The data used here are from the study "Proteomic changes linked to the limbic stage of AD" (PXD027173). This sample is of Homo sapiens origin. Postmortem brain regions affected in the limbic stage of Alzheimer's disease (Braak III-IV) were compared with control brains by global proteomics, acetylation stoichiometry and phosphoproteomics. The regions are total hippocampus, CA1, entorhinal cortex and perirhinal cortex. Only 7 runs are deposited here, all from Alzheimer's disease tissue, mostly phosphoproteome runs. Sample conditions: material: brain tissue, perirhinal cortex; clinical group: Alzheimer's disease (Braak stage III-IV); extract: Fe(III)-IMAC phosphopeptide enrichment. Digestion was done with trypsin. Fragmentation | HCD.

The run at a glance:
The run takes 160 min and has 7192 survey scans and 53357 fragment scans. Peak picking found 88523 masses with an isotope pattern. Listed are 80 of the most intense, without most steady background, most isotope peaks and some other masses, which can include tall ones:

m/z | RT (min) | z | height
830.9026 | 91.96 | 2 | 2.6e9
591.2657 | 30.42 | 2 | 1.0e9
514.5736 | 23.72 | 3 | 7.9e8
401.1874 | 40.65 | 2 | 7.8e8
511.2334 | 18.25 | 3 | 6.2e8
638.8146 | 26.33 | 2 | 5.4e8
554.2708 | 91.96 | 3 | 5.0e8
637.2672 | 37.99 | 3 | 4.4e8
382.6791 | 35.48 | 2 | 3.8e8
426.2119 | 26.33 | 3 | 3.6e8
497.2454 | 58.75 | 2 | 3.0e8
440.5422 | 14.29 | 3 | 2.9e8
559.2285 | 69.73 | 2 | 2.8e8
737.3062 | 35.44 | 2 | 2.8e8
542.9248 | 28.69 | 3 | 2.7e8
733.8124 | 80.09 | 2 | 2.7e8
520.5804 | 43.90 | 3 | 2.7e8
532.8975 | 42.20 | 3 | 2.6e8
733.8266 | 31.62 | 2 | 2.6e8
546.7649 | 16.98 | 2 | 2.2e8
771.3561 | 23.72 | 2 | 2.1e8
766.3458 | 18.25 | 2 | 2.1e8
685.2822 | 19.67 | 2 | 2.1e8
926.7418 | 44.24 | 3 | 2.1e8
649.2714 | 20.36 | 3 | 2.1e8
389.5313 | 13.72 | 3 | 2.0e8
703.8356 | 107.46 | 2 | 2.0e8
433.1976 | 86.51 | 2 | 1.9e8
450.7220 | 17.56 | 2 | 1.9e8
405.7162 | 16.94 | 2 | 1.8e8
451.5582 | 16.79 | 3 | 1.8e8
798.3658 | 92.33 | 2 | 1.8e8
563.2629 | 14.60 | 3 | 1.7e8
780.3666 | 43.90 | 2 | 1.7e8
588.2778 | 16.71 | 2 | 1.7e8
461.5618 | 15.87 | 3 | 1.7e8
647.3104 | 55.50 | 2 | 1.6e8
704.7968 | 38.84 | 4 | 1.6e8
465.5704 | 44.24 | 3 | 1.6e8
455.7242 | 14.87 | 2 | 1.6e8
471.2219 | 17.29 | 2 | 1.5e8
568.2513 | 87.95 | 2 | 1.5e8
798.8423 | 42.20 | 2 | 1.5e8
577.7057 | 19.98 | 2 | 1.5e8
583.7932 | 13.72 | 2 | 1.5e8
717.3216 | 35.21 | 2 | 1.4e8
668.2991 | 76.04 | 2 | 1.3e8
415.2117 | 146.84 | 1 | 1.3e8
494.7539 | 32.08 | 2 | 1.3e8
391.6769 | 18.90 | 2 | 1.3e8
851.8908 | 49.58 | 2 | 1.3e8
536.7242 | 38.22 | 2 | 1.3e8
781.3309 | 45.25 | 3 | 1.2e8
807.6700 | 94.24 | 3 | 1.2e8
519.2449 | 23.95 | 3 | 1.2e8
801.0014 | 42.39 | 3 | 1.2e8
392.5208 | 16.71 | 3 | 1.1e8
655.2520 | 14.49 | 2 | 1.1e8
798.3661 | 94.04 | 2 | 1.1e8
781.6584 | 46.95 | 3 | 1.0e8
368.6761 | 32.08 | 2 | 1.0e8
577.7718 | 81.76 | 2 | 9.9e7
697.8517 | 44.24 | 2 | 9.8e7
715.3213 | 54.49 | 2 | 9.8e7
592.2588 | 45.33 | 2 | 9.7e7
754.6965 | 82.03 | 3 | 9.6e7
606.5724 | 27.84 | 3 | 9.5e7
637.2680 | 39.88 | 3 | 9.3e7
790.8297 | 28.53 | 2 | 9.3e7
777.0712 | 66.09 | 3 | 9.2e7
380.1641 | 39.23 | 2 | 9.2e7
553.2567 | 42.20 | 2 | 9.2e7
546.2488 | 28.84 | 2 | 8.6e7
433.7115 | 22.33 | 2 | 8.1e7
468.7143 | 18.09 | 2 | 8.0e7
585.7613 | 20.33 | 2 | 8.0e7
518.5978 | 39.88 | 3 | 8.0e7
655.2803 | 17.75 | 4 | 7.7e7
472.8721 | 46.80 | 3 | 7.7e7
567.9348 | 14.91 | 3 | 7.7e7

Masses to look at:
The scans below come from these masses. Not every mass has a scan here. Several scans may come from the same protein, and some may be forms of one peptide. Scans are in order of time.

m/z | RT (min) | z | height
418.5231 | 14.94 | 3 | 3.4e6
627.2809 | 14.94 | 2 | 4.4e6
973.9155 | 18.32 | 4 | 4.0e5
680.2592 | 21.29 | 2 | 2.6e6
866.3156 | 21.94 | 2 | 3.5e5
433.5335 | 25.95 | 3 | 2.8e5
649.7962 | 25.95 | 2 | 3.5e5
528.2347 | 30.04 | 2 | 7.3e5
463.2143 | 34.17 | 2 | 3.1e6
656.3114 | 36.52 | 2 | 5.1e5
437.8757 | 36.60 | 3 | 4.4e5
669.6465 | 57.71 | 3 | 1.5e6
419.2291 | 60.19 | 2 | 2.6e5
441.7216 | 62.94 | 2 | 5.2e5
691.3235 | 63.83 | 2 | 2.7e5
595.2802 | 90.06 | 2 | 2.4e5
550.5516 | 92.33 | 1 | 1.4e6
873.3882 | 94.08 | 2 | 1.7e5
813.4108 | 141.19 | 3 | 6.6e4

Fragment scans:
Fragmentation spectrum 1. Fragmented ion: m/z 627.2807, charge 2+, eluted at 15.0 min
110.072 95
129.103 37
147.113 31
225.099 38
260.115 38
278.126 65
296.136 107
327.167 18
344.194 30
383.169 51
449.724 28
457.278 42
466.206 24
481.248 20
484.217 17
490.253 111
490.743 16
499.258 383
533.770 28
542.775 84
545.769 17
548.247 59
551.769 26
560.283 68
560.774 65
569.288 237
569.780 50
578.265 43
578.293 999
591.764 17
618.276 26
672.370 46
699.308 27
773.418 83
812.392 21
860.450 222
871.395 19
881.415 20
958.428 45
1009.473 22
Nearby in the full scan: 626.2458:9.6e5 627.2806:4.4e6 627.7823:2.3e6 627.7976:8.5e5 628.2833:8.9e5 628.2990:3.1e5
Proposed peptide: ASHSTSQLS[Phospho]QK (99%)
Labelled peaks: 578.293: prec-H3PO4(2+) | 499.258: y9-H3PO4(2+) | 860.450: y8-H3PO4 | 296.136: b3 | 110.072: imm H | 542.775: y10-H3PO4(2+) | 773.418: y7-H3PO4 | 278.126: b3-H2O | 548.247: y9(2+) | 383.169: b4 | 672.370: y6-H3PO4 | 958.428: y8 | 457.278: y4-H3PO4 | 225.099: internal SH | 129.103: y1-H2O | 147.113: y1 | 344.194: y3-H3PO4 | 699.308: b7 | 618.276: prec-H2O(2+) | 466.206: b5-H2O | 1009.473: b10-H3PO4 | 812.392: b8 | 881.415: b9-H3PO4 | 871.395: y7 | 484.217: b5 | 591.764: y10(2+)

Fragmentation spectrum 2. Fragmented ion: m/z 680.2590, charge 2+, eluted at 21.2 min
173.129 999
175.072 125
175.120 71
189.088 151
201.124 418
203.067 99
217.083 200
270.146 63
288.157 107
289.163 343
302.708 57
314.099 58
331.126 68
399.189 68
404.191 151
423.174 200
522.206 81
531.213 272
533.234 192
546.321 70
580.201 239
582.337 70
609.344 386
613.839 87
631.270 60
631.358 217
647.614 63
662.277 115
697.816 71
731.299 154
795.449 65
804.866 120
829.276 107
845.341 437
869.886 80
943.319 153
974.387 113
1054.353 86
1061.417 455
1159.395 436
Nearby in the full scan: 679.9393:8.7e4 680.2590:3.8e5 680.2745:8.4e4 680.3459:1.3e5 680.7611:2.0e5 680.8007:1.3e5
Proposed peptide: SLSENS[Phospho]EEDNR (99%)
Labelled peaks: 173.129: a2 | 1061.417: y9-H3PO4 | 845.341: y7-H3PO4 | 1159.395: y9 | 201.124: b2 | 289.163: y2 | 531.213: y9-H3PO4(2+) | 580.201: y9(2+) | 423.174: y7-H3PO4(2+) | 217.083: internal SE | 533.234: y4 | 731.299: y6-H3PO4 | 943.319: y7 | 189.088: internal SE-CO | 404.191: y3 | 662.277: y5 | 974.387: y8-H3PO4 | 288.157: b3 | 829.276: y6 | 1054.353: y8-H2O | 175.120: y1 | 331.126: internal SEN | 399.189: b4-H2O | 270.146: b3-H2O | 631.270: prec-H3PO4(2+)

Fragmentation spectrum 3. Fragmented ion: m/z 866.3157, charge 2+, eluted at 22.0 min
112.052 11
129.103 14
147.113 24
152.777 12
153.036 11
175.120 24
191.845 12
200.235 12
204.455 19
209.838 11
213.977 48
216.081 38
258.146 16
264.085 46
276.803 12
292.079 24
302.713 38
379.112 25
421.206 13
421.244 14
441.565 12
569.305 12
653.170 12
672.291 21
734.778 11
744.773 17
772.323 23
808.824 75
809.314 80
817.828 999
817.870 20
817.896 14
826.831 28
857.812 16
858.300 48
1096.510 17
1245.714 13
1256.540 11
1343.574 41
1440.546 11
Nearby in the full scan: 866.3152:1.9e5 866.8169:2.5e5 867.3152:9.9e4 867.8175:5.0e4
Proposed peptide: C[Carbamidomethyl]MSC[Carbamidomethyl]SSYRES[Phospho]QEK (30%); C[Carbamidomethyl]MSC[Carbamidomethyl]SS[Phospho]YRESQEK (30%); C[Carbamidomethyl]MSC[Carbamidomethyl]S[Phospho]SYRESQEK (25%); C[Carbamidomethyl]MSC[Carbamidomethyl]SSY[Phospho]RESQEK (5%)
The site of the modification is ambiguous.
Labelled peaks under the best match: 264.085: a2 | 379.112: b3 | 147.113: y1 | 292.079: b2 | 857.812: prec-NH3(2+) | 258.146: y2-H2O | 129.103: y1-H2O | 1440.546: y11

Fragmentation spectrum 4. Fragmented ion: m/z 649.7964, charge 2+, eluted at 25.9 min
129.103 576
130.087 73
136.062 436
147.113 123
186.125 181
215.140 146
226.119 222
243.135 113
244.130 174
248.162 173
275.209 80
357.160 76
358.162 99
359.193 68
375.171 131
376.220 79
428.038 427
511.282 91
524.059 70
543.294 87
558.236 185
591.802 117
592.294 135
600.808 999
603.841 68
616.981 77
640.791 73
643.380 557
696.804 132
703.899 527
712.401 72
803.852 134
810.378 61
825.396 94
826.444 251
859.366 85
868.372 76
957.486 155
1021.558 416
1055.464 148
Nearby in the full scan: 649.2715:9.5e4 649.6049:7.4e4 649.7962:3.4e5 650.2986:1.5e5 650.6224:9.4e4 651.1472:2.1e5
Proposed peptide: DKMNS[Phospho]PGLQTK (99%)
Labelled peaks: 600.808: prec-H3PO4(2+) | 129.103: y1-H2O | 643.380: y6 | 826.444: y8-H3PO4 | 226.119: b2-H2O | 558.236: b5-H3PO4 | 244.130: b2 | 248.162: y2 | 957.486: y9-H3PO4 | 1055.464: y9 | 375.171: b3 | 147.113: y1 | 825.396: b8-H3PO4 | 543.294: y10-H3PO4(2+) | 376.220: y3 | 357.160: b3-H2O | 640.791: prec-H2O(2+) | 130.087: y1-NH3 | 712.401: y7-H3PO4 | 359.193: y3-NH3 | 810.378: y7

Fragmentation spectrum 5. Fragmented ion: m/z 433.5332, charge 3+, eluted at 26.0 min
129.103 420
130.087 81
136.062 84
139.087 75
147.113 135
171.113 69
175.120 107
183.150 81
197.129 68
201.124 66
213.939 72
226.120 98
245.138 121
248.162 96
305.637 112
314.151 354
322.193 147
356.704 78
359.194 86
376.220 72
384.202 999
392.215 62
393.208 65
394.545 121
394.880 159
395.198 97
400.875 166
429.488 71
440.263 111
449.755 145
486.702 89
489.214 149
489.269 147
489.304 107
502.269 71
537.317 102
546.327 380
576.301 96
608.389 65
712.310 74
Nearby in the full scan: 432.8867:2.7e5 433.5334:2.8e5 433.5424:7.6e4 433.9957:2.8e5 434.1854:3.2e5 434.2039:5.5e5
The same neutral mass as scan 4, at another charge and at about the same time. Shared peaks include that scan's y1, y2 and y3.
Proposed peptide: DKMNS[Phospho]PGLQTK (99%)
Labelled peaks: 129.103: y1-H2O | 546.327: y5 | 400.875: prec-H3PO4(3+) | 489.214: b4 | 322.193: y6(2+) | 147.113: y1 | 489.304: y4 | 226.120: b2-H2O | 248.162: y2 | 359.194: y3-NH3 | 130.087: y1-NH3 | 356.704: y7-H3PO4(2+) | 712.310: b7-H3PO4 | 376.220: y3

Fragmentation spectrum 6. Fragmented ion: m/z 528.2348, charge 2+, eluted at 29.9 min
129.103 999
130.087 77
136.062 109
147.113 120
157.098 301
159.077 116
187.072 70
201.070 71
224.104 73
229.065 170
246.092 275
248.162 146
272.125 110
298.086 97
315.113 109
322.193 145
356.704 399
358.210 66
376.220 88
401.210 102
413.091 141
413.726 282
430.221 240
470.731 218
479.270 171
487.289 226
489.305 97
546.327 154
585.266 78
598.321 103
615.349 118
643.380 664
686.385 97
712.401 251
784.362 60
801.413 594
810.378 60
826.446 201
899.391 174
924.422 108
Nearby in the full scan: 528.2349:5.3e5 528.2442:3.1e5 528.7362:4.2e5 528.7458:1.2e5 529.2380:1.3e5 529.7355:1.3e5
Compared with scan 5, this peptide measures about 243.12 Da lighter. Recurring here: that scan's y1, y2, y3, y4, y5 and y6(2+). Moved by the same mass: scan 5's b4 to 246.092 (b2 here).
Proposed peptide: MNS[Phospho]PGLQTK (99%)
Labelled peaks: 129.103: y1-H2O | 643.380: y6 | 356.704: y7-H3PO4(2+) | 413.726: y8-H3PO4(2+) | 246.092: b2 | 712.401: y7-H3PO4 | 826.446: y8-H3PO4 | 229.065: b2-NH3 | 546.327: y5 | 248.162: y2 | 322.193: y6(2+) | 413.091: b3 | 147.113: y1 | 315.113: b3-H3PO4 | 924.422: y8 | 489.305: y4 | 376.220: y3 | 130.087: y1-NH3 | 358.210: y3-H2O | 810.378: y7

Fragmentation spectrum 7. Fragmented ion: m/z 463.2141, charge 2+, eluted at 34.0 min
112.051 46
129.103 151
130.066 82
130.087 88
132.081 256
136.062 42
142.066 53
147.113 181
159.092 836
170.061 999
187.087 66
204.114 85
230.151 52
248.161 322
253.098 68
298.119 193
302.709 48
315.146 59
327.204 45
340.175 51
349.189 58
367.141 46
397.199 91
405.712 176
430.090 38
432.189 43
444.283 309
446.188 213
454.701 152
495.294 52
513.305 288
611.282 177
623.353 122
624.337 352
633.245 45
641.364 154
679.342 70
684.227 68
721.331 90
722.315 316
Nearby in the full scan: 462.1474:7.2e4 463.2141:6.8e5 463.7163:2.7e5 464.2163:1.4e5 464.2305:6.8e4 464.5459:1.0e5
Proposed peptide: WQS[Phospho]PSIK (98%)
Labelled peaks: 159.092: imm W | 722.315: y6-NH3 | 444.283: y4 | 513.305: y5-H3PO4 | 298.119: b2-NH3 | 147.113: y1 | 611.282: y5 | 641.364: y6-H3PO4 | 454.701: prec-NH3(2+) | 129.103: y1-H2O | 721.331: y6-H2O | 130.087: y1-NH3 | 315.146: b2

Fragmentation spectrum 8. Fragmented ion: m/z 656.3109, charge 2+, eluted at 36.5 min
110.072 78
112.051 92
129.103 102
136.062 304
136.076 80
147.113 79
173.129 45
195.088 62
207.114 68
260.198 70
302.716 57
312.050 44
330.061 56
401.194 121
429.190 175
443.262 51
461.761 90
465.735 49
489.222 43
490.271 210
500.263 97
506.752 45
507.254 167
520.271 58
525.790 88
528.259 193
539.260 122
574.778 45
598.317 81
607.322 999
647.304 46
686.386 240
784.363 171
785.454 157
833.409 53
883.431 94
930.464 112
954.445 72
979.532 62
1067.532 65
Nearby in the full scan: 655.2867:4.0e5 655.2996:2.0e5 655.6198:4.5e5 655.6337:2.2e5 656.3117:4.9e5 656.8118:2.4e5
Proposed peptide: YAGHVGSVNS[Phospho]IK (95%); YAGHVGS[Phospho]VNSIK (5%)
The site of the modification is ambiguous.
Labelled peaks under the best match: 607.322: prec-H3PO4(2+) | 686.386: y7-H3PO4 | 490.271: y10-H3PO4(2+) | 528.259: b5 | 429.190: b4 | 784.363: y7 | 785.454: y8-H3PO4 | 539.260: y10(2+) | 401.194: a4 | 129.103: y1-H2O | 500.263: a5 | 883.431: y8 | 461.761: y9-H3PO4(2+) | 525.790: y11-H3PO4(2+) | 136.076: imm Y | 147.113: y1 | 110.072: imm H | 954.445: b10-H3PO4 | 260.198: y2 | 207.114: a2 | 1067.532: b11-H3PO4 | 195.088: internal GH | 979.532: y10-H3PO4 | 443.262: y4-H3PO4 | 647.304: prec-H2O(2+) | 574.778: y11(2+)

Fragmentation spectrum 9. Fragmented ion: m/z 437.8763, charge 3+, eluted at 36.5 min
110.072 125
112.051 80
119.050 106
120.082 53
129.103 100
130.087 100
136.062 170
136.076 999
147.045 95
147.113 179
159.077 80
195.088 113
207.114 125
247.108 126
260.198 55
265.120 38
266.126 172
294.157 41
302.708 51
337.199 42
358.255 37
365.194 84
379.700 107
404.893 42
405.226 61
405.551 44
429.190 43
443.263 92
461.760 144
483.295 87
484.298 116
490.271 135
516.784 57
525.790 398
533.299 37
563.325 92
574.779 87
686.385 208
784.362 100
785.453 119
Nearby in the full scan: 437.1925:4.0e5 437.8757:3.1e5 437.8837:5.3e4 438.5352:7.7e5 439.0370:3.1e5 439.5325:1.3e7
The same neutral mass as scan 8, in a different charge state and at about the same time. Shared peaks include that scan's b4, y1, y2, y7 and y11(2+).
Proposed peptide: YAGHVGSVNS[Phospho]IK (80%); YAGHVGS[Phospho]VNSIK (20%)
The site of the modification is ambiguous.
Labelled peaks under the best match: 136.076: imm Y | 525.790: y11-H3PO4(2+) | 686.385: y7-H3PO4 | 147.113: y1 | 266.126: internal AGH | 461.760: y9-H3PO4(2+) | 490.271: y10-H3PO4(2+) | 110.072: imm H | 207.114: a2 | 785.453: y8-H3PO4 | 195.088: internal GH | 130.087: y1-NH3 | 129.103: y1-H2O | 784.362: y7 | 443.263: y4-H3PO4 | 574.779: y11(2+) | 365.194: internal AGHV | 260.198: y2 | 429.190: b4 | 294.157: internal GHV

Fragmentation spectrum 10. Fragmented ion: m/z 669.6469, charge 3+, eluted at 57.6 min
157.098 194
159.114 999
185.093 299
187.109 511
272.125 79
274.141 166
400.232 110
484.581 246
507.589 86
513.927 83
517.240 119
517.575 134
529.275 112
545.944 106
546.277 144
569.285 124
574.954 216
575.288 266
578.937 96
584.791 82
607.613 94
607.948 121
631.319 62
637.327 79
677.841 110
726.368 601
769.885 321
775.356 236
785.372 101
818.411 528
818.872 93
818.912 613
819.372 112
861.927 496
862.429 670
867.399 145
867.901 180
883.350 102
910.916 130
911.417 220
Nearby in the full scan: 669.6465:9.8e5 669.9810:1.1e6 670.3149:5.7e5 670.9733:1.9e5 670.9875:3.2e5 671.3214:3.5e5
Proposed peptide: SVSPSPSVLS[Phospho]EGRDEPQR (90%); SVSPSPS[Phospho]VLSEGRDEPQR (5%)
The site of the modification is ambiguous.
Labelled peaks under the best match: 159.114: a2 | 862.429: y16-H3PO4(2+) isotope | 818.912: y15-H3PO4(2+) isotope | 726.368: y13-H3PO4(2+) | 818.411: y15-H3PO4(2+) | 187.109: b2 | 861.927: y16-H3PO4(2+) | 769.885: y14-H3PO4(2+) | 185.093: internal SP | 775.356: y13(2+) | 911.417: y16(2+) isotope | 157.098: internal SP-CO | 867.901: y15(2+) isotope | 274.141: b3 | 867.399: y15(2+) | 910.916: y16(2+) | 607.948: y16(3+) isotope | 529.275: y4 | 819.372: y14(2+) isotope | 677.841: y12-H3PO4(2+) | 400.232: y3 | 607.613: y16(3+) | 818.872: y14(2+) | 584.791: y10-H3PO4(2+) | 272.125: internal SPS

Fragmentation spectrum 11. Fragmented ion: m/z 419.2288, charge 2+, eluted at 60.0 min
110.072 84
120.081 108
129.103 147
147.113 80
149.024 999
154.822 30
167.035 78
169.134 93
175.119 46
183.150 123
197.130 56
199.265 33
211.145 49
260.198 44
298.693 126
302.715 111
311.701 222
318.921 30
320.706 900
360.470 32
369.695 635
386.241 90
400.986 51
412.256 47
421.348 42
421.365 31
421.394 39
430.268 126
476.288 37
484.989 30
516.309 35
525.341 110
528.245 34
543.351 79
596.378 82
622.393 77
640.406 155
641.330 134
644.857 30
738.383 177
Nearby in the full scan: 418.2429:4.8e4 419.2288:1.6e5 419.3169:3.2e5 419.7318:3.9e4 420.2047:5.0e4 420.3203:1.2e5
Proposed peptide: VPLTS[Phospho]LK (65%); VPLT[Phospho]SLK (35%)
The site of the modification is ambiguous.
Labelled peaks under the best match: 320.706: y6-H3PO4(2+) | 369.695: y6(2+) | 738.383: y6 | 640.406: y6-H3PO4 | 129.103: y1-H2O | 641.330: y5 | 430.268: y4-H3PO4 | 183.150: internal PL-CO | 169.134: a2 | 147.113: y1 | 543.351: y5-H3PO4 | 197.130: b2 | 211.145: internal PL | 260.198: y2 | 528.245: y4

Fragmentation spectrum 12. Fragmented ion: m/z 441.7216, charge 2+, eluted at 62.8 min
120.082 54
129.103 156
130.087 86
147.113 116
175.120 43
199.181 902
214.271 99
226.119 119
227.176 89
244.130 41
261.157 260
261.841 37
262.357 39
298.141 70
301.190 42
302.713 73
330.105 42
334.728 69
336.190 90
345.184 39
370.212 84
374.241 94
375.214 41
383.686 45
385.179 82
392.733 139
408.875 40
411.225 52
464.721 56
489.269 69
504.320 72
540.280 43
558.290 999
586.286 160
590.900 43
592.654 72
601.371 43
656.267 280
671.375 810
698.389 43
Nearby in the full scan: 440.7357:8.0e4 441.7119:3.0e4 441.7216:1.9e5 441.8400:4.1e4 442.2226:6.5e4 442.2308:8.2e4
Proposed peptide: LIS[Phospho]DINK (99%)
Labelled peaks: 558.290: y5-H3PO4 | 199.181: a2 | 671.375: y6-H3PO4 | 656.267: y5 | 261.157: y2 | 129.103: y1-H2O | 392.733: prec-H3PO4(2+) | 147.113: y1 | 374.241: y3 | 336.190: y6-H3PO4(2+) | 227.176: b2 | 130.087: y1-NH3 | 385.179: y6(2+) | 489.269: y4 | 411.225: b4-H3PO4 | 244.130: y2-NH3

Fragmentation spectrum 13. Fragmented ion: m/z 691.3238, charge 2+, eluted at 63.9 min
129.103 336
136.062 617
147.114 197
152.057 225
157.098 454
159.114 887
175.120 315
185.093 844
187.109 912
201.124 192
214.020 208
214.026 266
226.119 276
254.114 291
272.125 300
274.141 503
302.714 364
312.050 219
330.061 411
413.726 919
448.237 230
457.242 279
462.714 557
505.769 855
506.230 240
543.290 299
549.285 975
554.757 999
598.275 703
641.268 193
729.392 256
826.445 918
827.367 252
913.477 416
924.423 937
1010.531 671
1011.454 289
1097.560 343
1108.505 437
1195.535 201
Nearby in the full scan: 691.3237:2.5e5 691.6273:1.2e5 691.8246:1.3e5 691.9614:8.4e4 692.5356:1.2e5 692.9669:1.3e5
Against scan 10, the neutral mass is about 625.29 Da lighter. Recurring here: scan 10's b2 and b3. Moved by the same mass, divided by the ion's charge: that scan's y13(2+) to 462.714 (y8(2+) here), y14(2+) to 506.230 (y9(2+) here), y15(2+) to 554.757 (y10(2+) here), y16(2+) to 598.275 (y11(2+) here).
Proposed peptide: SVSPSPSVLS[Phospho]EGR (98%)
Labelled peaks: 554.757: y10(2+) | 549.285: y11-H3PO4(2+) | 924.423: y8 | 413.726: y8-H3PO4(2+) | 826.445: y8-H3PO4 | 187.109: b2 | 159.114: a2 | 505.769: y10-H3PO4(2+) | 185.093: internal SP | 598.275: y11(2+) | 1010.531: y10-H3PO4 | 462.714: y8(2+) | 274.141: b3 | 157.098: internal SP-CO | 1108.505: y10 | 913.477: y9-H3PO4 | 1097.560: y11-H3PO4 | 175.120: y1 | 272.125: internal SPS | 543.290: y5-H3PO4 | 254.114: internal SPS-H2O | 1011.454: y9 | 457.242: y9-H3PO4(2+) | 729.392: y7-H3PO4 | 827.367: y7 | 506.230: y9(2+) | 1195.535: y11 | 641.268: y5

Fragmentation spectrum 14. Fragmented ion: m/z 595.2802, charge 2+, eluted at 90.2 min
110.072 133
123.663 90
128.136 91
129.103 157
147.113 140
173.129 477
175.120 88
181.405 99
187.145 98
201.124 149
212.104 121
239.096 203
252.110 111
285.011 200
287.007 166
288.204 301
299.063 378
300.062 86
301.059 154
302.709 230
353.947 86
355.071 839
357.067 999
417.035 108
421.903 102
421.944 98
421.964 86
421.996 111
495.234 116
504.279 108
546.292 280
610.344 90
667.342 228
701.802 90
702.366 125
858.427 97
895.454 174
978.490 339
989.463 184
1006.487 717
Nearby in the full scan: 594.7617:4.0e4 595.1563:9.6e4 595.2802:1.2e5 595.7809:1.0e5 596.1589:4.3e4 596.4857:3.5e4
Proposed peptide: IT[Phospho]DLYTDLR (99%)
Labelled peaks: 978.490: y8-H3PO4 | 288.204: y2 | 546.292: prec-H3PO4(2+) | 667.342: y5 | 895.454: y7 | 504.279: y4 | 175.120: y1

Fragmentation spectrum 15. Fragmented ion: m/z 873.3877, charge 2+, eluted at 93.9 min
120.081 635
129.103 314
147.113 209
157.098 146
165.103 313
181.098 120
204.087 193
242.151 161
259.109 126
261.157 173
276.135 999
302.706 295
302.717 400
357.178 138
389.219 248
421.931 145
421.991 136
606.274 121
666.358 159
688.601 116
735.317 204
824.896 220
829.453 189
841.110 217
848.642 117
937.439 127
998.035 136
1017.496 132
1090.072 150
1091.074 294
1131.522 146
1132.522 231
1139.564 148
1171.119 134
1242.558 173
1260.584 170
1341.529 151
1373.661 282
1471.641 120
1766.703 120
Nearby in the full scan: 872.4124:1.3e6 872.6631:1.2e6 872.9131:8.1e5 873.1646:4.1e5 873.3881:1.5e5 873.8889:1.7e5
Proposed peptide: FQIQDIS[Phospho]VETEDNK (99%)
Labelled peaks: 276.135: b2 | 120.081: imm F | 129.103: y1-H2O | 389.219: b3 | 147.113: y1 | 735.317: y6 | 261.157: y2 | 1131.522: y10-H3PO4 | 357.178: internal IQD | 259.109: b2-NH3 | 606.274: y5

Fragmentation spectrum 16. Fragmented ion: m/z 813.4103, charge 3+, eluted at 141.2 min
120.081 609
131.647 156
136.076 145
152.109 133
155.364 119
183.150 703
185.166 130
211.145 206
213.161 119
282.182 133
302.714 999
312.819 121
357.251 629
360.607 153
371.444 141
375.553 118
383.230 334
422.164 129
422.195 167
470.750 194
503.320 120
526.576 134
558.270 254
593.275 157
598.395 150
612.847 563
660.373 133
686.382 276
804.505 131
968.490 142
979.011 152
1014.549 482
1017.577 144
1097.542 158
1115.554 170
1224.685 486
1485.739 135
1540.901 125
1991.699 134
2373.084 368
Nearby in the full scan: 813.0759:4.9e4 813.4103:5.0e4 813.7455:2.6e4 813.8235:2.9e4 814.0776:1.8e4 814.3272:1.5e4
Proposed peptide: VIS[Phospho]TPPT[Phospho]PIFPISDDVGAIPIK with an M+1 precursor (55%); VIST[Phospho]PPT[Phospho]PIFPISDDVGAIPIK with an M+1 precursor (35%)
The site of the modification is ambiguous.
Labelled peaks under the best match: 183.150: internal PI-CO | 357.251: y3 | 120.081: imm F | 612.847: y12(2+) | 1224.685: y12 | 1014.549: y10 | 383.230: b4-H3PO4 | 686.382: y13(2+) | 211.145: internal PI | 1115.554: b10-H3PO4 | 979.011: y18(2+) | 598.395: y6 | 968.490: b9-H3PO4 | 282.182: b3-H3PO4 | 185.166: a2 | 213.161: b2

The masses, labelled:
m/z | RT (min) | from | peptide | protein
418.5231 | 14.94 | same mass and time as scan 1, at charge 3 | ASHSTSQLS[Phospho]QK | WDR37
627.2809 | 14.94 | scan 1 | ASHSTSQLS[Phospho]QK | WDR37
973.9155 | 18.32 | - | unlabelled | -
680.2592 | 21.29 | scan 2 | SLSENS[Phospho]EEDNR | PTPRZ1
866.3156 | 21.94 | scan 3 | C[Carbamidomethyl]MSC[Carbamidomethyl]SSYRES[Phospho]QEK (site uncertain) | PTPRZ1
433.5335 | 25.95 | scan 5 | DKMNS[Phospho]PGLQTK | CIT
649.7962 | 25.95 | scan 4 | DKMNS[Phospho]PGLQTK | CIT
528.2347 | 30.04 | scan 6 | MNS[Phospho]PGLQTK | CIT
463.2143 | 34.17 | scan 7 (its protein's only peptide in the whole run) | WQS[Phospho]PSIK | LAMA2 (rests on one peptide)
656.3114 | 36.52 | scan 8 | YAGHVGSVNS[Phospho]IK (site uncertain) | WDR37
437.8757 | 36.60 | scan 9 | YAGHVGSVNS[Phospho]IK (site uncertain) | WDR37
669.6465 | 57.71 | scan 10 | SVSPSPSVLS[Phospho]EGRDEPQR (site uncertain) | CADPS2
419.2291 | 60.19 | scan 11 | VPLTS[Phospho]LK (site uncertain) | WDR37
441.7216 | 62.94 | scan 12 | LIS[Phospho]DINK | SPTBN1 (or a close relative)
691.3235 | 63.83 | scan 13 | SVSPSPSVLS[Phospho]EGR | CADPS2
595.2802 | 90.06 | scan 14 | IT[Phospho]DLYTDLR | SPTBN1
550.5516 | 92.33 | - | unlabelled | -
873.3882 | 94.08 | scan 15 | FQIQDIS[Phospho]VETEDNK | SPTBN1 (or a close relative)
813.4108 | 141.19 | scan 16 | VIS[Phospho]TPPT[Phospho]PIFPISDDVGAIPIK with an M+1 precursor (site uncertain) | PTPRZ1

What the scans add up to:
- Scans 1, 8, 9 and 11: 3 peptides of WD repeat-containing protein 37 (WDR37, Q9Y2I8). These scans cover residues 111-121, 195-206 and 272-278 of its 494 residues.
- Scans 2, 3 and 16: 3 peptides of Receptor-type tyrosine-protein phosphatase zeta (PTPRZ1, P23471). These scans cover residues 1442-1454, 1476-1486 and 1681-1702 of its 2315 residues.
- Scans 4, 5 and 6: 2 peptides of Citron Rho-interacting kinase (CIT, O14578). These scans cover residues 1428-1438 of its 2027 residues.
- Scans 10 and 13: 2 peptides of Calcium-dependent secretion activator 2 (CADPS2, Q86UW7). These scans cover residues 56-73 of its 1296 residues.
- Scans 12, 14 and 15: 3 peptides of Spectrin beta chain, non-erythrocytic 1 (SPTBN1, Q01082). These scans cover residues 75-83, 157-170 and 388-394 of its 2364 residues. 2 of the peptides could also come from a close relative.